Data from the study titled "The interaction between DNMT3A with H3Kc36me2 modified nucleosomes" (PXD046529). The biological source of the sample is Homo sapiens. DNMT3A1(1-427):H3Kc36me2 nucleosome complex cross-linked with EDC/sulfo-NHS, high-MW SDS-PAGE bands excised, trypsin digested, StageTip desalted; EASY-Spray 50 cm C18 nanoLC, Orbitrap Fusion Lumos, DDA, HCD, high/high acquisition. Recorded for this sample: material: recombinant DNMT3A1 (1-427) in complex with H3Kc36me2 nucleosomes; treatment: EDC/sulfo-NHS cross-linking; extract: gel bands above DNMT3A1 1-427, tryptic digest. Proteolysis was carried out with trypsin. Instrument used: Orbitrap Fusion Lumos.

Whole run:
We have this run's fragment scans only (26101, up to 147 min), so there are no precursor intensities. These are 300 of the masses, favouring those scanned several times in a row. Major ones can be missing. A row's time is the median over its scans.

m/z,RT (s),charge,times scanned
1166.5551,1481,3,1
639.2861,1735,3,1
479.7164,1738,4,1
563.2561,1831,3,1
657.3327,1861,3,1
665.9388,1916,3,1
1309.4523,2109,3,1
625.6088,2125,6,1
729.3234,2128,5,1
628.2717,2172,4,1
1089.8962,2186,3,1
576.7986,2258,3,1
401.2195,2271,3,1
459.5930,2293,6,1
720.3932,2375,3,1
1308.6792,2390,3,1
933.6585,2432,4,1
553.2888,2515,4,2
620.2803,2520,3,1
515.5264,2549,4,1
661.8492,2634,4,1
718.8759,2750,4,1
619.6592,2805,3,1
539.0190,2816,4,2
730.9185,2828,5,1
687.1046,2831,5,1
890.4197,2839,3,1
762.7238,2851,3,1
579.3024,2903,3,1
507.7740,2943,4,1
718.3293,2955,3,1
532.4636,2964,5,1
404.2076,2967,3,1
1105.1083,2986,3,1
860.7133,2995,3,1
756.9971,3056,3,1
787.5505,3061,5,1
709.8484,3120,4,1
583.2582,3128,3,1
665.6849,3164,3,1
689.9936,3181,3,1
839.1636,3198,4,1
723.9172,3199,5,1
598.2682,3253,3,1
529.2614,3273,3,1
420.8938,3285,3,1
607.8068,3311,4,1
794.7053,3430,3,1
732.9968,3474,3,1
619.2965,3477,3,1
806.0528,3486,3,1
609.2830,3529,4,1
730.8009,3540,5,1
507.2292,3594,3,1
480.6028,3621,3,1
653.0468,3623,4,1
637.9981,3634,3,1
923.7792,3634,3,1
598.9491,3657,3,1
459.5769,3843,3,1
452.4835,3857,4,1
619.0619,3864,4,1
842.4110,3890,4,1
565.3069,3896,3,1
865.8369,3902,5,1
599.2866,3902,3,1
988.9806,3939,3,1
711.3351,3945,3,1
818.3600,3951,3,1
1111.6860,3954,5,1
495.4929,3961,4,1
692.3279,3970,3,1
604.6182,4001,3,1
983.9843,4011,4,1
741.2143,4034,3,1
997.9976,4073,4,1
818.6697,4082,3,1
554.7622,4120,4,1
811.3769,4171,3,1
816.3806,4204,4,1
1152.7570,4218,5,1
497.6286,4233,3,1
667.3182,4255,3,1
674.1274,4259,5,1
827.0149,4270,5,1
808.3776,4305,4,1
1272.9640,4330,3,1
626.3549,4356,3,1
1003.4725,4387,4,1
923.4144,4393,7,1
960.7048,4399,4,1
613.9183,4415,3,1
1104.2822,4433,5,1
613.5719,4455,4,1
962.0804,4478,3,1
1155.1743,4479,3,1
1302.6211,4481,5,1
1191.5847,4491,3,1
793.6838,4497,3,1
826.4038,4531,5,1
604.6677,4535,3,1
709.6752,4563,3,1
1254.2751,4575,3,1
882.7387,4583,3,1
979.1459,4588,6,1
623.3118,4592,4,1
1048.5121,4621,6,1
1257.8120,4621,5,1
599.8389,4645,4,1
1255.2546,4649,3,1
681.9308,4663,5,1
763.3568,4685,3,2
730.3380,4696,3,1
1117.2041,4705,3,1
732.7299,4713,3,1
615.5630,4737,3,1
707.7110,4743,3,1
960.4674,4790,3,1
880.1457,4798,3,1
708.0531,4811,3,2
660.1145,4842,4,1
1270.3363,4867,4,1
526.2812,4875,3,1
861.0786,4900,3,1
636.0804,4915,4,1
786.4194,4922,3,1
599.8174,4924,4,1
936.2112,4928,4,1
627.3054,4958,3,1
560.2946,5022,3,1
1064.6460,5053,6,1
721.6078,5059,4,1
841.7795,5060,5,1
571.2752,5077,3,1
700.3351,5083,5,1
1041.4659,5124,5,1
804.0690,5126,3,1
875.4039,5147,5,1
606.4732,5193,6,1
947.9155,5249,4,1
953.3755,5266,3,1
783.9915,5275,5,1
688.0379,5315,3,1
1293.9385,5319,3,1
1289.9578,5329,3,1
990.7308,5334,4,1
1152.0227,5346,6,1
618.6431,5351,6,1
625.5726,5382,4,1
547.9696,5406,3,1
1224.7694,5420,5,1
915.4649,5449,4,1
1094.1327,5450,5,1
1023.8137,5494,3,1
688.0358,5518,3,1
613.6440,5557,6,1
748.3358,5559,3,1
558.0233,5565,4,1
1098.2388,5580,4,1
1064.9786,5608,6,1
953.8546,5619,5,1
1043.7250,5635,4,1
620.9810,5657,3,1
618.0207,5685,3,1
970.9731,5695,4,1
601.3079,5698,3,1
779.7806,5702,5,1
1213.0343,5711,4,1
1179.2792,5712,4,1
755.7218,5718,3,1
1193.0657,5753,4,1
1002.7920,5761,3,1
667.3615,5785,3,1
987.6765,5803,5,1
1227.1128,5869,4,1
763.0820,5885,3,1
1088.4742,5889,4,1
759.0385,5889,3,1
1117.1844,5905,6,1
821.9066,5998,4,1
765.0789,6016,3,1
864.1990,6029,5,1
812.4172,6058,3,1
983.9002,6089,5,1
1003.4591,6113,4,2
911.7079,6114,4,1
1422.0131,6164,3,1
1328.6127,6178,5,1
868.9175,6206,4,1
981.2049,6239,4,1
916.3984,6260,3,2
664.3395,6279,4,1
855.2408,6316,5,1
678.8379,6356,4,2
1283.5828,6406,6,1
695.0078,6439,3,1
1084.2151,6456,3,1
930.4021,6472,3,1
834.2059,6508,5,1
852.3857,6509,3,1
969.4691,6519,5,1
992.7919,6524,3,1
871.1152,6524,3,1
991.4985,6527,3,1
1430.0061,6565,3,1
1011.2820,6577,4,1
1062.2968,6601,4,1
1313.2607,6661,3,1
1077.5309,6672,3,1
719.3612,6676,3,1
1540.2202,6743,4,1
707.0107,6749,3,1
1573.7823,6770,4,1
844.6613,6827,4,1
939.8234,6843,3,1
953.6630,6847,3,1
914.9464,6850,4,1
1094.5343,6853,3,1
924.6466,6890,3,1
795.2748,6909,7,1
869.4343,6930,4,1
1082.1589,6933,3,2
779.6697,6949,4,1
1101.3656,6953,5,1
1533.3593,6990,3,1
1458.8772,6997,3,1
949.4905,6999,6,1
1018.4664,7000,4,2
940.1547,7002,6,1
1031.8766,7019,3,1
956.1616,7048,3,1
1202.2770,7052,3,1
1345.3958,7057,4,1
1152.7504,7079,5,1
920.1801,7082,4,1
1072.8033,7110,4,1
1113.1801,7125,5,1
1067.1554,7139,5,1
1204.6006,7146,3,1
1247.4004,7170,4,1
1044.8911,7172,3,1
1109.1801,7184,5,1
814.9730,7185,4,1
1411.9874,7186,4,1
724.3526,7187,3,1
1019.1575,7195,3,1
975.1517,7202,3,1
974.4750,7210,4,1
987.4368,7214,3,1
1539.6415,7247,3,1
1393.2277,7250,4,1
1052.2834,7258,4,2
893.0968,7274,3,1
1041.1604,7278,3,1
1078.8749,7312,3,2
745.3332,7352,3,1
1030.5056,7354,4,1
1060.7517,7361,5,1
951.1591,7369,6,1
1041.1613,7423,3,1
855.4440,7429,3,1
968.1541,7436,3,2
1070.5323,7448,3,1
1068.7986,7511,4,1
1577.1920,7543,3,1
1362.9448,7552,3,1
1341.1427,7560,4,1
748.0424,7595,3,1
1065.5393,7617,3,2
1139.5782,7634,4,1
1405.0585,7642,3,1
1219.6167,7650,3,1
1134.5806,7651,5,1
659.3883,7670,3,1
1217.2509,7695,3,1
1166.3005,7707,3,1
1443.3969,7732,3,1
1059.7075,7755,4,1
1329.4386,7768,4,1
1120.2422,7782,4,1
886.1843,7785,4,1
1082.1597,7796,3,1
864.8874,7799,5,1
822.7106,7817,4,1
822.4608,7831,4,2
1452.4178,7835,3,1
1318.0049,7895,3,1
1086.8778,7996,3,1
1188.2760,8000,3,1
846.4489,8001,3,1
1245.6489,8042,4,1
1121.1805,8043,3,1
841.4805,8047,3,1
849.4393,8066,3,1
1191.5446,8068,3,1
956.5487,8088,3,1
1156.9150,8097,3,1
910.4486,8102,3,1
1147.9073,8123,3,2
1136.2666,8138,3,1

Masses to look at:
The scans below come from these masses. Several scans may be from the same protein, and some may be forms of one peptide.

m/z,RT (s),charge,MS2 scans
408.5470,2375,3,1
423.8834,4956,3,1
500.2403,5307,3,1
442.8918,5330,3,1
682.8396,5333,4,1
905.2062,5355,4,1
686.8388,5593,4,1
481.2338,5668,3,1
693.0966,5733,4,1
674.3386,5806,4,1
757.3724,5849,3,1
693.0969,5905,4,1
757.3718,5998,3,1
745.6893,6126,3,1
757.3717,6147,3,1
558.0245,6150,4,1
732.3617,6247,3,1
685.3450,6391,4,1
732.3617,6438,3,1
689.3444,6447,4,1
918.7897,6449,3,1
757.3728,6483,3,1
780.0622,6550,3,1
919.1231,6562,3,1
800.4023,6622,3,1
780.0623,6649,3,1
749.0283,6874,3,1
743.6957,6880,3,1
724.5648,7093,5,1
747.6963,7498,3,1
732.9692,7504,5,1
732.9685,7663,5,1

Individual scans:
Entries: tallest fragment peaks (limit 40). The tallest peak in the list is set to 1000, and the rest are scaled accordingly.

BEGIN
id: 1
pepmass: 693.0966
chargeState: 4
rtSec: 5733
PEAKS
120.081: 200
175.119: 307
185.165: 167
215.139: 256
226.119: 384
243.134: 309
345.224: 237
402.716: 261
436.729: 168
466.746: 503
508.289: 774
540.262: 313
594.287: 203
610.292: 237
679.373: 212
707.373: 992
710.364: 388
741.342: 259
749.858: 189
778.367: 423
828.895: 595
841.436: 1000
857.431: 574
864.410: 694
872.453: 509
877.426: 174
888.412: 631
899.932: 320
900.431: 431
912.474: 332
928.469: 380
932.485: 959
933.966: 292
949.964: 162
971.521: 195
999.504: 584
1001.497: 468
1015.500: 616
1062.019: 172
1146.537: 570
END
Proposed sequence: LEEKFPQVAATGDGPDIIFWAH[Carbamidomethyl]DR (prob. 0.40) or LEEKFPQVAATGDGPDIIFWAHD[Carbamidomethyl]R (prob. 0.35)
The fragments leave the site open.
Assigned peaks (first sequence): b18-18^2 at 932.485, y15^2 at 864.410, y6 at 888.412, y14^2 at 828.895, b7 at 872.453, y7 at 1001.497, y16^2+i at 900.431, y13^2 at 778.367, int PQ at 226.119, y16^2 at 899.932, b2 at 243.134, y1 at 175.119, y5 at 741.342, a2 at 215.139, imm. F at 120.081, b8 at 971.521, y12^2 at 749.858, y19^2 at 1062.019, b7^2 at 436.729

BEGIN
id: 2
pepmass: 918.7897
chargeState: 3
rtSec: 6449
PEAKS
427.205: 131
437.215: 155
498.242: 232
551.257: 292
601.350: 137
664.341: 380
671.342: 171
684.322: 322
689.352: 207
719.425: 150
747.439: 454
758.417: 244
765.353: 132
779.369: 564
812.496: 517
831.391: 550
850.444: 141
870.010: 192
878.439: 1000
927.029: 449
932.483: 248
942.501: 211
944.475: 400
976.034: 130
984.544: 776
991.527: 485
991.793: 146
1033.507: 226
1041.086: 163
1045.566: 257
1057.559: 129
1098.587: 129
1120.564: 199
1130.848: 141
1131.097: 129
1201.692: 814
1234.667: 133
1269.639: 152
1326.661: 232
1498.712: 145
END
Proposed sequence: [Acetyl]-LEEKFPQVAATGDGPDIIFWAHDR (prob. 0.35)
Assigned peaks: y6 at 831.391, y7 at 944.475, y5 at 684.322, y11 at 1326.661, y4 at 498.242, y19^2 at 1033.507, b5 at 689.352, b5-18 at 671.342, y10 at 1269.639, y13 at 1498.712, y3 at 427.205, y8 at 1057.559

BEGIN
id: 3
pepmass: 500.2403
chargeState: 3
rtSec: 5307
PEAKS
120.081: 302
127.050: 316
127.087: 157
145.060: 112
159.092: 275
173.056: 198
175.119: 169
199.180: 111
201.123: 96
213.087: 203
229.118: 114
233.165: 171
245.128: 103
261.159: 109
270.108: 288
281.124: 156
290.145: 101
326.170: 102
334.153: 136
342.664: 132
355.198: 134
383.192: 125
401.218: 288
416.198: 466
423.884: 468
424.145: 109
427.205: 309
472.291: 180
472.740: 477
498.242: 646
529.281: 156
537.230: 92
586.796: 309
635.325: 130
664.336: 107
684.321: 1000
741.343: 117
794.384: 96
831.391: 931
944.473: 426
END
Proposed sequence: GDGPDIIFWAHDR (prob. 0.99)
Assigned peaks: y5 at 684.321, y6 at 831.391, y4 at 498.242, y7^2 at 472.740, y10^3 at 423.884, y6^2 at 416.198, y7 at 944.473, y3 at 427.205, y9^2 at 586.796, imm. F at 120.081, int DGP at 270.108, imm. W at 159.092, int PD at 213.087, b2 at 173.056, int IF-28 at 233.165, y1 at 175.119, y8^2 at 529.281, y5-17^2 at 334.153, y5^2 at 342.664, y10^2 at 635.325, int GPDI at 383.192, int DI at 229.118, a2 at 145.060, b5-18 at 424.145, int IF at 261.159, int PDI at 326.170, y2 at 290.145, int DI-28 at 201.123, b6-18 at 537.230

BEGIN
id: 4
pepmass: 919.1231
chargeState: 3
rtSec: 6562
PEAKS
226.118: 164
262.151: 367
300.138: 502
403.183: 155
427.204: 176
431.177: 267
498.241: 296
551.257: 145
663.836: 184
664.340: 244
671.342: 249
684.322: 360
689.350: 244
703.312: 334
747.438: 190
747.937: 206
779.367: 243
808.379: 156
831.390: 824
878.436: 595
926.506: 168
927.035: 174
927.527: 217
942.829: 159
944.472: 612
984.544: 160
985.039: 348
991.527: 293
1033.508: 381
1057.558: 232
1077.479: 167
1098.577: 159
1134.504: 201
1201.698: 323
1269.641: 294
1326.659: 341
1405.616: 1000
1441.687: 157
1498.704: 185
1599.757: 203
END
Proposed sequence: [Acetyl]-LEEKFPQVAATGDGPDIIFWAHDR via the M+1 peak (prob. 0.80) or LEEK[Acetyl]FPQVAATGDGPDIIFWAHDR via the M+1 peak (prob. 0.20)
The fragments leave the site open.
Assigned peaks (first sequence): y6 at 831.390, y7 at 944.472, y19^2 at 1033.508, y5 at 684.322, y11 at 1326.659, y4 at 498.241, y10 at 1269.641, b5-18 at 671.342, y11^2+i at 664.340, b5 at 689.350, y8 at 1057.558, y14 at 1599.757, y13 at 1498.704, y11^2 at 663.836, y3 at 427.204, int PQ at 226.118, y12 at 1441.687

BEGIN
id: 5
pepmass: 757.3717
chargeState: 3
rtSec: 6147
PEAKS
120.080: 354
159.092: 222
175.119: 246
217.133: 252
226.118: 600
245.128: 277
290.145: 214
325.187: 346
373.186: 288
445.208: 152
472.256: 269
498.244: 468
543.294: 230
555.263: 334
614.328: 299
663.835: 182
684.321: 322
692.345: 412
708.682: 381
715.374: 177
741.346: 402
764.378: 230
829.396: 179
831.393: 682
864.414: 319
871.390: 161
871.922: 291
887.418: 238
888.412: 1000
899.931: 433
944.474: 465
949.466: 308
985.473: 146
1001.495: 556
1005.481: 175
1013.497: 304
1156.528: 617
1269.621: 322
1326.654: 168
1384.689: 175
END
Proposed sequence: FPQVAATGDGPDIIFWAH[Carbamidomethyl]DR (prob. 0.50) or FPQVAATGDGPD[Carbamidomethyl]IIFWAHDR (prob. 0.10) or FPQVAATGDGPDIIFWAHD[Carbamidomethyl]R (prob. 0.05)
The fragments leave the site open.
Assigned peaks (first sequence): y6 at 888.412, b12 at 1156.528, int PQ at 226.118, y7 at 1001.495, y16^2 at 899.931, y11^2 at 692.345, y5 at 741.346, imm. F at 120.080, int PQV at 325.187, y4 at 555.263, b13 at 1269.621, y15^2 at 864.414, y17^2 at 949.466, y18^2 at 1013.497, b6 at 614.328, b3 at 373.186, b2 at 245.128, b4 at 472.256, a2 at 217.133, y1 at 175.119, b9 at 887.418, b5 at 543.294, imm. W at 159.092, y2 at 290.145, y10^2 at 663.835, b7 at 715.374, y10 at 1326.654, y6-17 at 871.390

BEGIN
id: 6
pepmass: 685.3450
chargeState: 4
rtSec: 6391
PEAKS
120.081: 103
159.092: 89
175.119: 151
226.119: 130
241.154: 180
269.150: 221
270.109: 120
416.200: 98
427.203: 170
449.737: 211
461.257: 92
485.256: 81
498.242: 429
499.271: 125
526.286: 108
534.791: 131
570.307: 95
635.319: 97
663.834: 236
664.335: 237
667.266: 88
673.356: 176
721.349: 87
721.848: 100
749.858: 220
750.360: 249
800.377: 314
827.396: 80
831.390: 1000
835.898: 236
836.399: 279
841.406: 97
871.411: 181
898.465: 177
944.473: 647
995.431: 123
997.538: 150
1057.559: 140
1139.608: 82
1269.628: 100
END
Relative to scan 3, this peptide measures about 1239.65 Da heavier. The peaks in common include that scan's y1, y3, y4, y6, y6^2, y7 and y10^2.
Proposed sequence: [Delta:H(2)C(2)]-LEEKFPQVAATGDGPDIIFWAHDR (prob. 0.75)
Assigned peaks: y6 at 831.390, y7 at 944.473, y4 at 498.242, y14^2 at 800.377, y15^2+i at 836.399, y13^2+i at 750.360, y11^2+i at 664.335, y15^2 at 835.898, y11^2 at 663.834, b2 at 269.150, y13^2 at 749.858, b7^2 at 449.737, y16^2 at 871.411, a2 at 241.154, b7 at 898.465, b5 at 673.356, y3 at 427.203, y1 at 175.119, b8 at 997.538, y8 at 1057.559, b9^2 at 534.791, int PQ at 226.119, b8^2 at 499.271, int DGP at 270.109, b4 at 526.286, imm. F at 120.081, y12^2+i at 721.848, y10 at 1269.628, y6^2 at 416.200, y10^2 at 635.319, b16^2 at 841.406, b10^2 at 570.307, imm. W at 159.092, y12^2 at 721.349, b10 at 1139.608

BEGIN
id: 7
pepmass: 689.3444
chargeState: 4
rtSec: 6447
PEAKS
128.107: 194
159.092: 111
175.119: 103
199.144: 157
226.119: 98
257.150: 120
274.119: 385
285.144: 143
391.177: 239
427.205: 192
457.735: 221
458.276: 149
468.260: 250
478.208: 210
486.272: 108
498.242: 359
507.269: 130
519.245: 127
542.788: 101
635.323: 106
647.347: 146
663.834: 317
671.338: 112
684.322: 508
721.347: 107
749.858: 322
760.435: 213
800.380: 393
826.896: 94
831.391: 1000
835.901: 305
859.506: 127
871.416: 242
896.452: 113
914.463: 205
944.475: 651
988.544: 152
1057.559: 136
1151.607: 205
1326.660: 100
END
Against scan 3, this peptide measures about 1255.65 Da heavier. Shared peaks include scan 3's y1, y3, y4, y5, y6, y7 and y10^2.
Proposed sequence: [Acetyl]-LEEKFPQVAATGDGPDIIFWAHDR (prob. 0.75)
Assigned peaks: y6 at 831.391, y7 at 944.475, y5 at 684.322, y14^2 at 800.380, y4 at 498.242, y13^2 at 749.858, y11^2 at 663.834, y15^2 at 835.901, y16^2 at 871.416, b7^2 at 457.735, b7 at 914.463, a1 at 128.107, y3 at 427.205, b2 at 285.144, y8 at 1057.559, b8^2 at 507.269, a2 at 257.150, b7-18 at 896.452, b5-18 at 671.338, imm. W at 159.092, y12^2 at 721.347, y10^2 at 635.323, y1 at 175.119, b9^2 at 542.788, y11 at 1326.660, int PQ at 226.119, y15-18^2 at 826.896

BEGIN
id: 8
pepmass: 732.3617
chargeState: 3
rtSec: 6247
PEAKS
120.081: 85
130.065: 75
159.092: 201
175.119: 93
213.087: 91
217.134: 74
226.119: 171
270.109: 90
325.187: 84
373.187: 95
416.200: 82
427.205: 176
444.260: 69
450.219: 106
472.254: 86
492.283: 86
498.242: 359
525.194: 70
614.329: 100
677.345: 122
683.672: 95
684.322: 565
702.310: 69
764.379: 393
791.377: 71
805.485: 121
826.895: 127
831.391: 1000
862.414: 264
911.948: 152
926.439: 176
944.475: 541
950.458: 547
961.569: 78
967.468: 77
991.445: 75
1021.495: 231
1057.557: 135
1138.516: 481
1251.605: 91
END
Proposed sequence: FPQVAATGD[Dehydrated]GPDIIFWAHDR (prob. 0.30) or FPQVAATGDGPD[Dehydrated]IIFWAHDR (prob. 0.30) or FPQVAAT[Dehydrated]GDGPDIIFWAHDR (prob. 0.25)
The fragments leave the site open.
Assigned peaks (first sequence): y6 at 831.391, y5 at 684.322, y7 at 944.475, b12 at 1138.516, y4 at 498.242, y16^2 at 862.414, imm. W at 159.092, b10 at 926.439, y3 at 427.205, int PQ at 226.119, y17^2 at 911.948, y8 at 1057.557, y15^2 at 826.895, b6 at 614.329, b3 at 373.187, y1 at 175.119, int PD at 213.087, b13 at 1251.605, int GPD at 270.109, b4 at 472.254, imm. F at 120.081, int PQV at 325.187, y6^2 at 416.200, y18-17^2 at 967.468, a2 at 217.134, y14^2 at 791.377, a4 at 444.260

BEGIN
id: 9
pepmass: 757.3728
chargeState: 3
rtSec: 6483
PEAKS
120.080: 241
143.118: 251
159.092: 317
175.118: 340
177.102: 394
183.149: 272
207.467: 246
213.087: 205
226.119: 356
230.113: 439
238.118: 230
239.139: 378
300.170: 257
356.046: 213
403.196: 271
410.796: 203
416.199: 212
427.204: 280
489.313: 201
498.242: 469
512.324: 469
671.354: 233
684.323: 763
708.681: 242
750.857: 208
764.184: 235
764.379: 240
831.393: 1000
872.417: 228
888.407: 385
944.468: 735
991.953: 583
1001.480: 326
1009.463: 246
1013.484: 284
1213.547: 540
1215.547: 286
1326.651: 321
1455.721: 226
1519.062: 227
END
Proposed sequence: [Carbamidomethyl]-FPQVAATGDGPDIIFWAHDR (prob. 0.25) or FPQVAATGDGPD[Carbamidomethyl]IIFWAHDR (prob. 0.05) or FPQVAATGD[Carbamidomethyl]GPDIIFWAHDR (prob. 0.05)
The fragments leave the site open.
Assigned peaks (first sequence): y6 at 831.393, y5 at 684.323, y7 at 944.468, b12 at 1213.547, y4 at 498.242, int ATG at 230.113, a1 at 177.102, int PQ at 226.119, y1 at 175.118, b10 at 1001.480, b13 at 1326.651, imm. W at 159.092, y3 at 427.204, imm. F at 120.080, b6 at 671.354, y6^2 at 416.199, int PD at 213.087

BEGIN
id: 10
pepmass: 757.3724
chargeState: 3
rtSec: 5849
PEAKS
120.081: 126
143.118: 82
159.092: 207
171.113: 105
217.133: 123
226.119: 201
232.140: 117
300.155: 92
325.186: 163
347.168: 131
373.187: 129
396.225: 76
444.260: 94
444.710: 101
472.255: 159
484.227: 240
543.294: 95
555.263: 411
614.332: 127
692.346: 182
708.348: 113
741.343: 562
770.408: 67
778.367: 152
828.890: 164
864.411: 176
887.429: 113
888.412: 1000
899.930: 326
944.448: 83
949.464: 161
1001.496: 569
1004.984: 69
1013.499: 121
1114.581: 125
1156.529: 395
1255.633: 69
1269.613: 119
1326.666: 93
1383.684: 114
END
Proposed sequence: FPQVAATGDGPDIIFWAHD[Carbamidomethyl]R (prob. 0.50)
Assigned peaks: y6 at 888.412, y7 at 1001.496, y5 at 741.343, y4 at 555.263, b12 at 1156.529, y16^2 at 899.930, y3 at 484.227, imm. W at 159.092, int PQ at 226.119, y11^2 at 692.346, y15^2 at 864.411, y14^2 at 828.890, int PQV at 325.186, y17^2 at 949.464, b4 at 472.255, y13^2 at 778.367, y2 at 347.168, b3 at 373.187, b6 at 614.332, imm. F at 120.081, y8 at 1114.581, a2 at 217.133, y18^2 at 1013.499, b13 at 1269.613, y11 at 1383.684, b9 at 887.429, y19^3 at 708.348, int VA at 171.113, y6^2 at 444.710, b5 at 543.294, a4 at 444.260, y10 at 1326.666, b10 at 944.448, int VA-28 at 143.118, int PQVA at 396.225, y18-17^2 at 1004.984

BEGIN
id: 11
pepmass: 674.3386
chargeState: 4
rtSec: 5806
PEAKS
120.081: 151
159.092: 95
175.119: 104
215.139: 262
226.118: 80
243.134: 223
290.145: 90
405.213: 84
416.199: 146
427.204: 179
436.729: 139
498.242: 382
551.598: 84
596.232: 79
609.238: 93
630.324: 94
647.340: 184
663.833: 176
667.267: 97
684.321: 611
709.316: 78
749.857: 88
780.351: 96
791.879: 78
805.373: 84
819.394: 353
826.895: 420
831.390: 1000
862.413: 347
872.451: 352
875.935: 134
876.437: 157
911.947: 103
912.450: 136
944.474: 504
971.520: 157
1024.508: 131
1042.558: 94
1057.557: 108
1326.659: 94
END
Relative to scan 3, this peptide measures about 1195.63 Da heavier. Shared peaks include scan 3's y1, y2, y3, y4, y5, y6, y6^2 and y7.
Proposed sequence: LEEKFPQVAAT[Dehydrated]GDGPDIIFWAHDR (prob. 0.80) or LEEKFPQVAATGD[Dehydrated]GPDIIFWAHDR (prob. 0.05)
The fragments leave the site open.
Assigned peaks (first sequence): y6 at 831.390, y5 at 684.321, y7 at 944.474, y15^2 at 826.895, y4 at 498.242, b16^2 at 819.394, b7 at 872.451, y16^2 at 862.413, a2 at 215.139, b2 at 243.134, b5 at 647.340, y3 at 427.204, y11^2 at 663.833, b17^2+i at 876.437, b8 at 971.520, imm. F at 120.081, y6^2 at 416.199, b7^2 at 436.729, y17^2+i at 912.450, b17^2 at 875.935, y19^2 at 1024.508, y8 at 1057.557, y1 at 175.119, y17^2 at 911.947, imm. W at 159.092, b9 at 1042.558, y11 at 1326.659, y2 at 290.145, y13^2 at 749.857, int EKF at 405.213, y15^3 at 551.598, int PQ at 226.118

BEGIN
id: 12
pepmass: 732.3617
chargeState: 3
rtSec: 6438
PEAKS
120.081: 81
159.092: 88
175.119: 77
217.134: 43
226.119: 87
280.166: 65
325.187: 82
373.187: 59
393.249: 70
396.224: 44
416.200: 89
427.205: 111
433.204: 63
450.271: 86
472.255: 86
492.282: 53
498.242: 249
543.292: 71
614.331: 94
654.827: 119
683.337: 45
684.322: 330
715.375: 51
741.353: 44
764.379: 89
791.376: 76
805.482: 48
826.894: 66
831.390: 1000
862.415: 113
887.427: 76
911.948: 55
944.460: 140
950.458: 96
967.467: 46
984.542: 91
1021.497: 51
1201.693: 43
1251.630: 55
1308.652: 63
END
Relative to scan 3, the neutral mass is about 696.36 Da heavier. Shared peaks include that scan's y1, y3, y4, y5, y6 and y6^2.
Proposed sequence: FPQVAATGDGPD[Dehydrated]IIFWAHDR (prob. 0.85)
Assigned peaks: y6 at 831.390, y5 at 684.322, y4 at 498.242, y11^2 at 654.827, y16^2 at 862.415, y3 at 427.205, b6 at 614.331, y6^2 at 416.200, imm. W at 159.092, int PQ at 226.119, b4 at 472.255, int PQV at 325.187, imm. F at 120.081, y1 at 175.119, b9 at 887.427, y14^2 at 791.376, b5 at 543.292, y15^2 at 826.894, y11 at 1308.652, b3 at 373.187, y10 at 1251.630, y17^2 at 911.948, b7 at 715.375, y18-17^2 at 967.467, y19^3 at 683.337, int PQVA at 396.224, a2 at 217.134

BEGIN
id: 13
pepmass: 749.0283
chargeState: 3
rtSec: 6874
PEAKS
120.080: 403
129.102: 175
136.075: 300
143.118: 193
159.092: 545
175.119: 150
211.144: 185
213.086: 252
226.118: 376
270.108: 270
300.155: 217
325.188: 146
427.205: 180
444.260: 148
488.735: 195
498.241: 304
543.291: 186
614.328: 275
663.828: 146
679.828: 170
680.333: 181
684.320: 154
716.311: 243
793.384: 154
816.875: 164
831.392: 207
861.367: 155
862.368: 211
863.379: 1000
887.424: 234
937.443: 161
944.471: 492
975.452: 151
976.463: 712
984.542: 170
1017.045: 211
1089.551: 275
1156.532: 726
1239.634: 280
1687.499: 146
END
Compared with scan 12, the neutral mass is about 50.00 Da heavier. Shared peaks include scan 12's b5, b6, b9, y1, y3 and y4. Moved by the same mass, divided by the ion's charge: that scan's y11^2 to 679.828.
Proposed sequence: FPQVAATGDGPDIIFW[Dioxidation]AHDR (prob. 0.85)
Assigned peaks: y6 at 863.379, b12 at 1156.532, y7 at 976.463, imm. W at 159.092, imm. F at 120.080, int PQ at 226.118, y4 at 498.241, b6 at 614.328, y8 at 1089.551, int DGP at 270.108, int PD at 213.086, y5 at 716.311, b9 at 887.424, y7^2 at 488.735, b5 at 543.291, y11^2+i at 680.333, y3 at 427.205, y11^2 at 679.828, y1 at 175.119, int PQV at 325.188

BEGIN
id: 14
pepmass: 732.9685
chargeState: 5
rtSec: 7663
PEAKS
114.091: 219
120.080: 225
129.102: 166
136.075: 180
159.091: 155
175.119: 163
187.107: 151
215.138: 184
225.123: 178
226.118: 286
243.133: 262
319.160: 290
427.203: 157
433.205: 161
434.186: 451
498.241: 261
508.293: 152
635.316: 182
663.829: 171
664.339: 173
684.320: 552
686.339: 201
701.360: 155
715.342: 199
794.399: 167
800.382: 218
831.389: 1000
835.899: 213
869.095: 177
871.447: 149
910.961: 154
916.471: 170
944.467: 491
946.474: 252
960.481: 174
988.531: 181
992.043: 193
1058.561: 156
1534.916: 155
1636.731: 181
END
Proposed sequence: [Carbamyl]-VTVEHPDKLEEKFPQVAATGDGPDIIFWAHDR (prob. 0.30)
Assigned peaks: y6 at 831.389, y5 at 684.320, y7 at 944.467, b2-18 at 226.118, int LE at 243.133, y4 at 498.241, imm. F at 120.080, y14^2 at 800.382, y15^2 at 835.899, int LE-28 at 215.138, y10^2 at 635.316, int LE-18 at 225.123, b17^3 at 664.339, y11^2 at 663.829, y1 at 175.119, y3 at 427.203, imm. W at 159.091, b15^2 at 910.961

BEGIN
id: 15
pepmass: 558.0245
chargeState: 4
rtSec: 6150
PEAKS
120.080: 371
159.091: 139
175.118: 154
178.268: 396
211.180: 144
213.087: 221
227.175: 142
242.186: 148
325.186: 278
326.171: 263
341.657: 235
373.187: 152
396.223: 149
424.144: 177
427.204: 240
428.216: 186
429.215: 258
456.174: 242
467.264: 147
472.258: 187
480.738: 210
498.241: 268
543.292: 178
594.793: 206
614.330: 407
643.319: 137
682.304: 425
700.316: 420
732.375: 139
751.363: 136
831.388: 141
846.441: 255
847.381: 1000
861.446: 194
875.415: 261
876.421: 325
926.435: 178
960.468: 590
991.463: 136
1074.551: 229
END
Against scan 13, this peptide measures about 15.99 Da lighter. The peaks in common include that scan's b5, b6, y1, y3 and y4. Moved by the same mass, divided by the ion's charge: scan 13's y5 to 700.316, y6 to 847.381, y7 to 960.468, y7^2 to 480.738.
Proposed sequence: FPQVAATGDGPDIIFW[Oxidation]AHDR (prob. 0.90)
Assigned peaks: y6 at 847.381, y7 at 960.468, y5-18 at 682.304, y5 at 700.316, b6 at 614.330, imm. F at 120.080, int PQV at 325.186, y4 at 498.241, int PDI at 326.171, y10^3 at 429.215, y3 at 427.204, y5-18^2 at 341.657, int PD at 213.087, y7^2 at 480.738, y9^2 at 594.793, b4 at 472.258, b10-18 at 926.435, b5 at 543.292, y1 at 175.118, b3 at 373.187, int PQVA at 396.223, int PQVAA at 467.264, int II at 227.175, imm. W at 159.091, y10^2 at 643.319

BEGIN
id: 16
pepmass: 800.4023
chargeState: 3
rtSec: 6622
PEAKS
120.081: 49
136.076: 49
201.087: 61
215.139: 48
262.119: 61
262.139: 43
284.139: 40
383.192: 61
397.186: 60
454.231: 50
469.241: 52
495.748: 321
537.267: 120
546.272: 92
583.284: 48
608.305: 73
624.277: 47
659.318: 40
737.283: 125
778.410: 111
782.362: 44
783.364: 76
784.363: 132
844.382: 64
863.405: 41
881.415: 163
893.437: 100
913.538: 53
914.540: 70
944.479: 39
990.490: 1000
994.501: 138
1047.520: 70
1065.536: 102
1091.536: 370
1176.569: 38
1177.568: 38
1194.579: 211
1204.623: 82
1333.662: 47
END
Proposed sequence: FGGYAQSGLLAEITPDK[Acetyl]AFQDK via the M+1 peak (prob. 0.99)
Assigned peaks: y8 at 990.490, y9 at 1091.536, y8^2 at 495.748, b12 at 1194.579, b9 at 881.415, b10 at 994.501, y4 at 537.267, y6 at 778.410, b11 at 1065.536, y7 at 893.437, y9^2 at 546.272, y10 at 1204.623, y5 at 608.305, b11-18 at 1047.520, int AE at 201.087, int PDK[Acetyl] at 383.192, b3 at 262.119, int PDK[Acetyl]A at 454.231, imm. Y at 136.076, imm. F at 120.081, int IT at 215.139, y11 at 1333.662, b6 at 624.277, y2 at 262.139, b9-18 at 863.405, b12-18+i at 1177.568, b12-18 at 1176.569

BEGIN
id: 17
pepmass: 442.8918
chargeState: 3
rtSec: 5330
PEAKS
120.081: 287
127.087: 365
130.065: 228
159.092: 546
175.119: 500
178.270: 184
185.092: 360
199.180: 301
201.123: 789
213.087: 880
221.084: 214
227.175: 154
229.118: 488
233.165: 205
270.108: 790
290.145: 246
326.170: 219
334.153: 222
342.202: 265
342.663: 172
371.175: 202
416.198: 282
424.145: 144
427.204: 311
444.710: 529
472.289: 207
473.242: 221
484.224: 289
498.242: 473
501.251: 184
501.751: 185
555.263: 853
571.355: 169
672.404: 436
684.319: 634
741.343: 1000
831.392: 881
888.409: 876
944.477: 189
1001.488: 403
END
Relative to scan 3, this peptide measures about 172.05 Da lighter. Recurring here: scan 3's y2, y3, y4, y5, y5^2, y6, y6^2 and y7.
Proposed sequence: GPDIIFWAHDR (prob. 0.99)
Assigned peaks: y6 at 831.392, b3 at 270.108, y5 at 684.319, imm. W at 159.092, y1 at 175.119, y4 at 498.242, a2 at 127.087, y3 at 427.204, imm. F at 120.081, y6^2 at 416.198, int DII at 342.202, y2 at 290.145, y5-17^2 at 334.153, int PDI at 326.170, y7 at 944.477, y5^2 at 342.663

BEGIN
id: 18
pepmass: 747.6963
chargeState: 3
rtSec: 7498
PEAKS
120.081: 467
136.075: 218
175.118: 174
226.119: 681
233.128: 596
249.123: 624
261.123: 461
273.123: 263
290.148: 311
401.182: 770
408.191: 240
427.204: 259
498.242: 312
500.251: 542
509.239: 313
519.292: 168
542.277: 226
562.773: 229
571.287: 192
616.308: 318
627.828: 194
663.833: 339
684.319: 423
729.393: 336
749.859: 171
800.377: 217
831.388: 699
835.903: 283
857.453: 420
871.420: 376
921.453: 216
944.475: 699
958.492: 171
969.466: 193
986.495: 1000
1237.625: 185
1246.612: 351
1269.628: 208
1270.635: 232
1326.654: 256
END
Against scan 13, the neutral mass is about 4.00 Da lighter. Shared peaks include that scan's y1, y3 and y4.
Proposed sequence: [Formyl]-FPQVAATGDGPDIIFWAHDR (prob. 0.90)
Assigned peaks: b3 at 401.182, y6 at 831.388, y7 at 944.475, int PQ at 226.119, b4 at 500.251, imm. F at 120.081, y5 at 684.319, y16^2 at 871.420, y11^2 at 663.833, y4 at 498.242, y2 at 290.148, y15^2 at 835.903, b2 at 273.123, y3 at 427.204, y11 at 1326.654, y10+i at 1270.635, y14^2 at 800.377, y10 at 1269.628, b5 at 571.287, y1 at 175.118, y13^2 at 749.859

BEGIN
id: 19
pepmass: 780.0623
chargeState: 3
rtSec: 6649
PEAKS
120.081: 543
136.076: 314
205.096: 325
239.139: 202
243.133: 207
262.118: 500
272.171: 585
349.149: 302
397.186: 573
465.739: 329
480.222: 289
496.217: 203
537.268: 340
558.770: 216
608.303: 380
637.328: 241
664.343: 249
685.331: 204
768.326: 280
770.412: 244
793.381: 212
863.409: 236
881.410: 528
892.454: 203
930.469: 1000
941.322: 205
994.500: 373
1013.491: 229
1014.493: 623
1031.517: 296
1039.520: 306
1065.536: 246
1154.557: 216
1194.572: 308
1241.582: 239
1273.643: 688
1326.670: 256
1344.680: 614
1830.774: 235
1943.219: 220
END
Proposed sequence: no confident match

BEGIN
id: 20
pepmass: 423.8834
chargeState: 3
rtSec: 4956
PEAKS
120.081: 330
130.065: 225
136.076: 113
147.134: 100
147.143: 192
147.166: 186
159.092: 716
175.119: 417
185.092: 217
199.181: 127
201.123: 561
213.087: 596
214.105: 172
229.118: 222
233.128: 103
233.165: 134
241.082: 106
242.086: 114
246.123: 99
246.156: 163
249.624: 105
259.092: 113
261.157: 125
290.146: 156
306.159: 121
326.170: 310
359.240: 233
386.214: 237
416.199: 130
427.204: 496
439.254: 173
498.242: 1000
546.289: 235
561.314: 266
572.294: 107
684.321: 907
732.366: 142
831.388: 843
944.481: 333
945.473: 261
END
Compared with scan 17, the neutral mass is about 57.03 Da lighter. Shared peaks include scan 17's y1, y2, y3, y4, y5, y6, y6^2 and y7. Moved by the same mass: scan 17's b3 to 213.087 (b2 here).
Proposed sequence: PDIIFWAHDR (prob. 0.99)
Assigned peaks: y4 at 498.242, y5 at 684.321, y6 at 831.388, imm. W at 159.092, b2 at 213.087, int DI-28 at 201.123, y3 at 427.204, y1 at 175.119, y7 at 944.481, imm. F at 120.081, b3 at 326.170, int DI at 229.118, a2 at 185.092, b4 at 439.254, y3^2 at 214.105, y2 at 290.146, y6^2 at 416.199, y4^2 at 249.624

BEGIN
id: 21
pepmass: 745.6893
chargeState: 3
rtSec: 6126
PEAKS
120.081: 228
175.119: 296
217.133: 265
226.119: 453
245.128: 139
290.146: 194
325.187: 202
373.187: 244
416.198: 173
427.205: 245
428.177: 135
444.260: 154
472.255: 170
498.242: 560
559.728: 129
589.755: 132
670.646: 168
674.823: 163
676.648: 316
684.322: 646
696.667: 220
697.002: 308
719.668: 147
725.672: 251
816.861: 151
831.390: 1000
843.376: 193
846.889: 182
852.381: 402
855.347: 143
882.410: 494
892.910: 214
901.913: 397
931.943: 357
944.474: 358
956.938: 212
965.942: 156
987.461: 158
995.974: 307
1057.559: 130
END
Relative to scan 15, this peptide measures about 5.98 Da heavier. Recurring here: scan 15's b3, b4, y1, y3 and y4.
Proposed sequence: FPQVAATGDGPDIIFWAHDR with a sodium ion in place of a proton (+21.982 Da); the site is not settled (prob. 0.90)
Assigned peaks: y6 at 831.390, y5 at 684.322, y4 at 498.242, y16^2 at 882.410, int PQ at 226.119, y7 at 944.474, y17^2 at 931.943, y19^3+i at 697.002, y18^2 at 995.974, y1 at 175.119, a2 at 217.133, y3 at 427.205, b3 at 373.187, imm. F at 120.081, y19^3 at 696.667, int PQV at 325.187, y2 at 290.146, y15^2 at 846.889, y6^2 at 416.198, b4 at 472.255, y11^2 at 674.823, y18-17^2 at 987.461, a4 at 444.260, b2 at 245.128, y8 at 1057.559

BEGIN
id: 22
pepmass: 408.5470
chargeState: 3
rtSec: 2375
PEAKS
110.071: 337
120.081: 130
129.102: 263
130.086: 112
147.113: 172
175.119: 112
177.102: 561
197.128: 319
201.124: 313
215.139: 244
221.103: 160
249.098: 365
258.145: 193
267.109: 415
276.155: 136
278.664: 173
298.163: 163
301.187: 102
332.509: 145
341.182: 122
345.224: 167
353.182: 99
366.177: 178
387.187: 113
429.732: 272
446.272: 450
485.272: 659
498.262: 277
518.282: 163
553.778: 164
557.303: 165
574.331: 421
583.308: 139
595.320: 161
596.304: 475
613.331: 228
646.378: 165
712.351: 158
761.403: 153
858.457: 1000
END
Proposed sequence: VEHPDKLEEK (prob. 0.99)
Assigned peaks: y7 at 858.457, imm. H at 110.071, a2 at 201.124, y8^2 at 498.262, y7^2 at 429.732, y1-18 at 129.102, y2-18 at 258.145, b3 at 366.177, y1 at 147.113, y5 at 646.378, y9-18^2 at 553.778, y4 at 518.282, int PDKLEE at 712.351, y6 at 761.403, y8^3 at 332.509, int PDKLE at 583.308, y2 at 276.155, int PDK at 341.182, y3-18 at 387.187, y1-17 at 130.086

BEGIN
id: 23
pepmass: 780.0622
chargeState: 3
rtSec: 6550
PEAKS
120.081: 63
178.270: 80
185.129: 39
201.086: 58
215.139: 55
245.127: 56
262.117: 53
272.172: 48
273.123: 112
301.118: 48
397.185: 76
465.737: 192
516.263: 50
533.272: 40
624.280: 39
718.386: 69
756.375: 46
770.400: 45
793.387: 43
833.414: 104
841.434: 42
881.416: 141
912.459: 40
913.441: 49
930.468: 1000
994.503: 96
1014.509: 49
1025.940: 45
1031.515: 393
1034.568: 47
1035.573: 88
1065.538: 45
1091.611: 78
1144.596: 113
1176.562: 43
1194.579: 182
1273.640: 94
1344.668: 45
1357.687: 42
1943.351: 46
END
Proposed sequence: no peptide assigned

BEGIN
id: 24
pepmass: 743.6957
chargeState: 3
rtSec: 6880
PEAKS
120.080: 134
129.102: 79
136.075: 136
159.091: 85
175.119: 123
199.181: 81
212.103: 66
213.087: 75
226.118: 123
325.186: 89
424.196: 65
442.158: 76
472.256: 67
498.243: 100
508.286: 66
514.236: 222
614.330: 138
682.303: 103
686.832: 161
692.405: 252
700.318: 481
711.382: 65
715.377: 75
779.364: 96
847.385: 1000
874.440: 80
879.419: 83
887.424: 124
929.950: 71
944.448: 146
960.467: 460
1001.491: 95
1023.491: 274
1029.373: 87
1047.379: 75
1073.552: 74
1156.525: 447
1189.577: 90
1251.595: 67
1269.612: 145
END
The same neutral mass as scan 15, at another charge, but 12 min later. Shared peaks include that scan's b4, b6, y1, y4, y5, y6 and y7.
Proposed sequence: FPQVAATGDGPDIIFW[Oxidation]AHDR (prob. 0.50) or FPQVAATGDGPDIIFWAH[Oxidation]DR (prob. 0.20)
The fragments leave the site open.
Assigned peaks (first sequence): y6 at 847.385, y5 at 700.318, y7 at 960.467, b12 at 1156.525, b11-18 at 1023.491, b10 at 944.448, b13 at 1269.612, b6 at 614.330, imm. F at 120.080, b9 at 887.424, int PQ at 226.118, y1 at 175.119, y5-18 at 682.303, y4 at 498.243, int PQV at 325.186, imm. W at 159.091, y16^2 at 879.419, int PD at 213.087, b7 at 715.377, y8 at 1073.552, b13-18 at 1251.595, b4 at 472.256, y6^2 at 424.196

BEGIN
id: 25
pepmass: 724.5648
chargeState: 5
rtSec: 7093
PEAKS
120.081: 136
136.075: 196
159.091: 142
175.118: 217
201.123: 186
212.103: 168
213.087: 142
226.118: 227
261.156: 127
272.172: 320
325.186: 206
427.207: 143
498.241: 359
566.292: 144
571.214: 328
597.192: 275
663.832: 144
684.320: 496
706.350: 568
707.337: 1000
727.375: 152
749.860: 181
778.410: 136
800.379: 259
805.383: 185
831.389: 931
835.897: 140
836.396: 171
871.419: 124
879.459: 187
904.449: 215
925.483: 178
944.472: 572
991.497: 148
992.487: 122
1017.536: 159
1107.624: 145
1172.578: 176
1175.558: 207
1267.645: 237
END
Proposed sequence: VTVEHPDKLEEKFPQVAATGDGPDIIFWAHDR via the M+1 peak (prob. 0.60) or VTVEHPDKLEEKFPQ[Deamidated]VAATGDGPDIIFWAHDR (prob. 0.25)
Either deamidation, or the instrument picked a heavier isotope.
Assigned peaks (first sequence): y6 at 831.389, y7 at 944.472, y5 at 684.320, y4 at 498.241, y14^2 at 800.379, int PQ at 226.118, y1 at 175.118, int PQV at 325.186, b2 at 201.123, y13^2 at 749.860, y9 at 1172.578, y15^2+i at 836.396, y11^2 at 663.832, b5 at 566.292, y3 at 427.207, int PD at 213.087, imm. W at 159.091, y15^2 at 835.897, imm. F at 120.081, y16^2 at 871.419

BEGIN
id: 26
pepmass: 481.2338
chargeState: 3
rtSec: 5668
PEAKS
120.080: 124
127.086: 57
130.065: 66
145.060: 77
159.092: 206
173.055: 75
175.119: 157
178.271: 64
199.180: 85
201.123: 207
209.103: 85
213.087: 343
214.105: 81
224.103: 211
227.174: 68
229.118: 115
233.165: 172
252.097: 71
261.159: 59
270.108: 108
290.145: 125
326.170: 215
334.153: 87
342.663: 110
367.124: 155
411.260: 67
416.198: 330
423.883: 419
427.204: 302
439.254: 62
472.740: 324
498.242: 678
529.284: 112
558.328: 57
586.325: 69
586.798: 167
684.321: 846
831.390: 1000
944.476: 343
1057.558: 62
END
Relative to scan 3, the neutral mass is about 57.02 Da lighter. The peaks in common include scan 3's y5^2, y6, y6^2, y7, y7^2, y8^2, y9^2 and y10^3.
Proposed sequence: DGPDIIFWAHDR (prob. 0.99)
Assigned peaks: y6 at 831.390, y5 at 684.321, y4 at 498.242, y10^3 at 423.883, int PD at 213.087, y7 at 944.476, y6^2 at 416.198, y7^2 at 472.740, y3 at 427.204, int PDI at 326.170, int DI-28 at 201.123, imm. W at 159.092, int IF-28 at 233.165, y9^2 at 586.798, y1 at 175.119, b4-18 at 367.124, y2 at 290.145, imm. F at 120.080, int DI at 229.118, y8^2 at 529.284, y5^2 at 342.663, b3 at 270.108, y5-17^2 at 334.153, int II-28 at 199.180, int AH at 209.103, y3^2 at 214.105, a2 at 145.060, b2 at 173.055, b3-18 at 252.097, int PDIIF at 586.325, int II at 227.174, int PDII at 439.254, y8 at 1057.558, int IF at 261.159

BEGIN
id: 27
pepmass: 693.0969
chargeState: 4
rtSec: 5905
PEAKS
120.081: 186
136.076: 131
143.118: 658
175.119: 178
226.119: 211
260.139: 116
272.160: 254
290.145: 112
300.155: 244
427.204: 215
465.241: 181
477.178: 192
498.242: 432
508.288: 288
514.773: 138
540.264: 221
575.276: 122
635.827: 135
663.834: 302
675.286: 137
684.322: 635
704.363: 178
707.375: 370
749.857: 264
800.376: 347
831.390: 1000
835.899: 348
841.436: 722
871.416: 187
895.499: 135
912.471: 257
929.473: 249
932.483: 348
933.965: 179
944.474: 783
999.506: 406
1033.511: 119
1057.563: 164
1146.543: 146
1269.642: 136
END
Proposed sequence: [Carbamidomethyl]-LEEKFPQVAATGDGPDIIFWAHDR (prob. 0.40) or LE[Carbamidomethyl]EKFPQVAATGDGPDIIFWAHDR (prob. 0.30)
The fragments leave the site open.
Assigned peaks (first sequence): y6 at 831.390, y7 at 944.474, a1 at 143.118, y5 at 684.322, y4 at 498.242, y15^2 at 835.899, y14^2 at 800.376, y11^2 at 663.834, y13^2 at 749.857, a2 at 272.160, b7 at 929.473, b2 at 300.155, b4-17 at 540.264, y3 at 427.204, int PQ at 226.119, y16^2 at 871.416, imm. F at 120.081, b7^2 at 465.241, b5 at 704.363, y1 at 175.119, y8 at 1057.563, b8^2 at 514.773, y10 at 1269.642, y19^2 at 1033.511, y2 at 290.145

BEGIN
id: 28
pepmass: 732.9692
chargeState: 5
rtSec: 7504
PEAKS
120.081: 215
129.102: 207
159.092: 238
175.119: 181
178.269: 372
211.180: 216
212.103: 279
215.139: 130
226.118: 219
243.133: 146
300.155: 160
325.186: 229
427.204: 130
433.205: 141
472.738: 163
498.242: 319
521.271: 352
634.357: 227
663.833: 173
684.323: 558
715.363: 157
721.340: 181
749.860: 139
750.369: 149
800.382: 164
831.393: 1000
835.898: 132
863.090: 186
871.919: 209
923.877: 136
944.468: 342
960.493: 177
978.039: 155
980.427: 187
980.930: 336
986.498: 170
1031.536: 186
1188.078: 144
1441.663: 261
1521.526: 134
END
Proposed sequence: [Carbamyl]-VTVEHPDKLEEKFPQVAATGDGPDIIFWAHDR (prob. 0.35)
Assigned peaks: y6 at 831.393, y5 at 684.323, y7 at 944.468, y4 at 498.242, y12 at 1441.663, imm. W at 159.092, b3-18 at 325.186, b2-18 at 226.118, imm. F at 120.081, b18^2 at 1031.536, y1 at 175.119, y12^2 at 721.340, b16^2 at 960.493, y11^2 at 663.833, y14^2 at 800.382, y7^2 at 472.738, int LE at 243.133, b22-17^2 at 1188.078, y13^2 at 749.860, y15^2 at 835.898, int LE-28 at 215.139, y3 at 427.204

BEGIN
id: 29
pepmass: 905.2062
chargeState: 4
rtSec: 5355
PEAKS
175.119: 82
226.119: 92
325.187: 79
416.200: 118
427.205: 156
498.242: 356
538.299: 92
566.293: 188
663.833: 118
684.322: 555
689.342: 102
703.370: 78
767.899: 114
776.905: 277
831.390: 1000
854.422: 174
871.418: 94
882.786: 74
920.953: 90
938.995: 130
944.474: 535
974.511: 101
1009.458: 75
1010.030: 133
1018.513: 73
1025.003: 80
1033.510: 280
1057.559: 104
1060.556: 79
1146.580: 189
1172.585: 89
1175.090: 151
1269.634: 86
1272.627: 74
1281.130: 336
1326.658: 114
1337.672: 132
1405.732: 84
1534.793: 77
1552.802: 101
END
Against scan 3, this peptide measures about 2119.10 Da heavier. The peaks in common include scan 3's y1, y3, y4, y5, y6, y6^2 and y7.
Proposed sequence: VTVEHPDKLEEKFPQVAATGDGPDIIFWAHDR (prob. 0.99)
Assigned peaks: y6 at 831.390, y5 at 684.322, y7 at 944.474, y4 at 498.242, b24^2 at 1281.130, y19^2 at 1033.510, b13^2 at 776.905, b21^2 at 1146.580, b5 at 566.293, b24^3 at 854.422, y3 at 427.205, b22^2 at 1175.090, b18^2 at 1010.030, b25^2 at 1337.672, b16^2 at 938.995, y6^2 at 416.200, y11^2 at 663.833, b13-18^2 at 767.899, y11 at 1326.658, y8 at 1057.559, y19^3 at 689.342, b17^2 at 974.511, b13 at 1552.802, y16^2 at 871.418, a5 at 538.299, int PQ at 226.119, y17^2 at 920.953, y9 at 1172.585, y10 at 1269.634, b12 at 1405.732, y1 at 175.119, y19-17^2 at 1025.003, b19^2 at 1060.556, int PQV at 325.187, b12^2 at 703.370, b13-18 at 1534.793, b24-17^2 at 1272.627

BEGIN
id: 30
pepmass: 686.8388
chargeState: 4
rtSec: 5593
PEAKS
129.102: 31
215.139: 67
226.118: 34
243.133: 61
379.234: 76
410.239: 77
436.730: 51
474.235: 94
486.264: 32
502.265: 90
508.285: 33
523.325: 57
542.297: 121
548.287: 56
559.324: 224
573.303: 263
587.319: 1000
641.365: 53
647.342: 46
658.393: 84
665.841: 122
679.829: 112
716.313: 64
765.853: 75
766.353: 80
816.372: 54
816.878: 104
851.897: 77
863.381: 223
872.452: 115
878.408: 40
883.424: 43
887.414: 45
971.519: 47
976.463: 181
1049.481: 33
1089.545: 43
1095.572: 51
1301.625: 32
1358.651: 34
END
Against scan 13, this peptide measures about 499.26 Da heavier. Recurring here: scan 13's y5, y6, y7, y8 and y11^2.
Proposed sequence: LEEKFPQVAATGDGPDIIFW[Dioxidation]AHDR (prob. 0.85)
Assigned peaks: y6 at 863.381, y7 at 976.463, b7 at 872.452, y11^2 at 679.829, y14^2+i at 816.878, int EKFP at 502.265, y13^2+i at 766.353, y15^2 at 851.897, y13^2 at 765.853, a2 at 215.139, y5 at 716.313, b2 at 243.133, y14^2 at 816.372, b7^2 at 436.730, b8 at 971.519, b5 at 647.342, y16^2 at 887.414, y8 at 1089.545, y16-18^2 at 878.408, y11 at 1358.651, y10 at 1301.625, b8^2 at 486.264

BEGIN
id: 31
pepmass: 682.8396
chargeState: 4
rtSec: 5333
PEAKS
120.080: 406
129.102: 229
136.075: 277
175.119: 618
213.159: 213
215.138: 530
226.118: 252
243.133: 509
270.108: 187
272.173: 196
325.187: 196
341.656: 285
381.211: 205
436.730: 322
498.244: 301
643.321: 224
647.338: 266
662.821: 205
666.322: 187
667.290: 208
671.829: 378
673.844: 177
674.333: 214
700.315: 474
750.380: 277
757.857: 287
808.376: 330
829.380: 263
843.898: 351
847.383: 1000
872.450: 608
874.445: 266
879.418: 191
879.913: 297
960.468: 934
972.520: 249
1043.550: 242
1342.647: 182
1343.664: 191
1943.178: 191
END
Compared with scan 15, the neutral mass is about 499.26 Da heavier. Shared peaks include scan 15's y1, y4, y5, y6, y7 and y10^2. Moved by the same mass: that scan's b3 to 872.450 (b7 here).
Proposed sequence: LEEKFPQVAATGDGPDIIFW[Oxidation]AHDR (prob. 0.90)
Assigned peaks: y6 at 847.383, y7 at 960.468, y1 at 175.119, b7 at 872.450, a2 at 215.138, b2 at 243.133, y5 at 700.315, imm. F at 120.080, y11^2 at 671.829, y15^2 at 843.898, y14^2 at 808.376, b7^2 at 436.730, y4 at 498.244, y16^2+i at 879.913, y13^2 at 757.857, y5-18^2 at 341.656, b5 at 647.338, y6-18 at 829.380, int PQ at 226.118, y10^2 at 643.321, y11-18^2 at 662.821, int PQV at 325.187, y16^2 at 879.418, int DGP at 270.108, y11 at 1342.647

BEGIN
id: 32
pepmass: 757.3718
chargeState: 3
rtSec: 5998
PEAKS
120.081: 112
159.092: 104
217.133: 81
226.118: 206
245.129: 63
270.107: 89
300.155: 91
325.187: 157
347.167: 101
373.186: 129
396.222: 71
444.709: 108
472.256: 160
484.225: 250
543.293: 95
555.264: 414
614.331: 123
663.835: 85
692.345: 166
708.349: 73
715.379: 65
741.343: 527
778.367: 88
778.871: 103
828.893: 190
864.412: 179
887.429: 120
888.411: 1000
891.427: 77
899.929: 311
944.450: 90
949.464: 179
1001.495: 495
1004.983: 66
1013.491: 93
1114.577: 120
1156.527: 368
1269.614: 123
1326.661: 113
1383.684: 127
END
Compared with scan 13, this peptide measures about 25.03 Da heavier. The peaks in common include that scan's b5, b6, b9 and b12. Moved by the same mass, divided by the ion's charge: that scan's y5 to 741.343, y6 to 888.411, y7 to 1001.495, y8 to 1114.577, y11^2 to 692.345.
Proposed sequence: FPQVAATGDGPDIIFWAHD[Carbamidomethyl]R (prob. 0.65) or FPQVAATGDGPDIIFWAH[Carbamidomethyl]DR (prob. 0.05)
The fragments leave the site open.
Assigned peaks (first sequence): y6 at 888.411, y5 at 741.343, y7 at 1001.495, y4 at 555.264, b12 at 1156.527, y16^2 at 899.929, y3 at 484.225, int PQ at 226.118, y14^2 at 828.893, y15^2 at 864.412, y17^2 at 949.464, y11^2 at 692.345, b4 at 472.256, int PQV at 325.187, b3 at 373.186, y11 at 1383.684, b6 at 614.331, b13 at 1269.614, y8 at 1114.577, b9 at 887.429, y10 at 1326.661, imm. F at 120.081, y6^2 at 444.709, imm. W at 159.092, y13^2+i at 778.871, y2 at 347.167, b5 at 543.293, y18^2 at 1013.491, b10 at 944.450, int DGP at 270.107, y13^2 at 778.367, y10^2 at 663.835, a2 at 217.133, y19^3 at 708.349, int PQVA at 396.222, y18-17^2 at 1004.983, b7 at 715.379, b2 at 245.129

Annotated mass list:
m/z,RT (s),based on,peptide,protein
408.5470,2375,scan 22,VEHPDKLEEK,malE
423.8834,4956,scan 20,PDIIFWAHDR,malE
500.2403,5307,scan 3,GDGPDIIFWAHDR,malE
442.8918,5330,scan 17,GPDIIFWAHDR,malE
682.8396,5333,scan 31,LEEKFPQVAATGDGPDIIFW[Oxidation]AHDR,malE
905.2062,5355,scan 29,VTVEHPDKLEEKFPQVAATGDGPDIIFWAHDR,malE
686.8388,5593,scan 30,LEEKFPQVAATGDGPDIIFW[Dioxidation]AHDR,malE
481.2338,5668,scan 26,DGPDIIFWAHDR,malE
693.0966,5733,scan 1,LEEKFPQVAATGDGPDIIFWAH[Carbamidomethyl]DR (only a guess),"malE, if the peptide is right"
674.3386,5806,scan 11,LEEKFPQVAAT[Dehydrated]GDGPDIIFWAHDR (site uncertain),malE
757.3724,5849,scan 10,FPQVAATGDGPDIIFWAHD[Carbamidomethyl]R (uncertain),"malE, if the peptide is right"
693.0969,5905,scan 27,[Carbamidomethyl]-LEEKFPQVAATGDGPDIIFWAHDR (only a guess),"malE, if the peptide is right"
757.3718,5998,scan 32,FPQVAATGDGPDIIFWAHD[Carbamidomethyl]R (uncertain),"malE, if the peptide is right"
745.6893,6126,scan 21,FPQVAATGDGPDIIFWAHDR with a sodium ion in place of a proton (+21.982 Da) (unlocalised),malE
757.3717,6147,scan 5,FPQVAATGDGPDIIFWAH[Carbamidomethyl]DR (uncertain),"malE, if the peptide is right"
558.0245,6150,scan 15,FPQVAATGDGPDIIFW[Oxidation]AHDR,malE
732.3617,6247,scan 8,FPQVAATGD[Dehydrated]GPDIIFWAHDR (site uncertain),malE
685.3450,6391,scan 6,[Delta:H(2)C(2)]-LEEKFPQVAATGDGPDIIFWAHDR (uncertain),"malE, if the peptide is right"
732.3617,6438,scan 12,FPQVAATGDGPD[Dehydrated]IIFWAHDR,malE
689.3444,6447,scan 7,[Acetyl]-LEEKFPQVAATGDGPDIIFWAHDR (uncertain),"malE, if the peptide is right"
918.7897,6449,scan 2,[Acetyl]-LEEKFPQVAATGDGPDIIFWAHDR (only a guess),"malE, if the peptide is right"
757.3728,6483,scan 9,[Carbamidomethyl]-FPQVAATGDGPDIIFWAHDR (only a guess),"malE, if the peptide is right"
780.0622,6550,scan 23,not assigned,-
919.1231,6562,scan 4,[Acetyl]-LEEKFPQVAATGDGPDIIFWAHDR via the M+1 peak (site uncertain),malE
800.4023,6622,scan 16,FGGYAQSGLLAEITPDK[Acetyl]AFQDK via the M+1 peak,malE
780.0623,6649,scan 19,not assigned,-
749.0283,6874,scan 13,FPQVAATGDGPDIIFW[Dioxidation]AHDR,malE
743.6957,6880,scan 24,FPQVAATGDGPDIIFW[Oxidation]AHDR (uncertain),"malE, if the peptide is right"
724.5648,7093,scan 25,VTVEHPDKLEEKFPQVAATGDGPDIIFWAHDR via the M+1 peak (uncertain),malE
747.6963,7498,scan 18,[Formyl]-FPQVAATGDGPDIIFWAHDR,malE
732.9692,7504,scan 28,[Carbamyl]-VTVEHPDKLEEKFPQVAATGDGPDIIFWAHDR (only a guess),"malE, if the peptide is right"
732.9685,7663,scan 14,[Carbamyl]-VTVEHPDKLEEKFPQVAATGDGPDIIFWAHDR (only a guess),"malE, if the peptide is right"

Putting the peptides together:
- Scans 3, 4, 8, 11, 12, 13, 15, 16, 17, 18, 20, 21, 22, 25, 26, 29, 30 and 31: 9 peptides of Maltose/maltodextrin-binding periplasmic protein (malE, P0AEX9, Escherichia coli). These scans cover residues 61-114 of its 396 residues. Scans 1, 2, 5, 6, 7, 9, 10, 14, 24, 27, 28 and 32 may belong here too.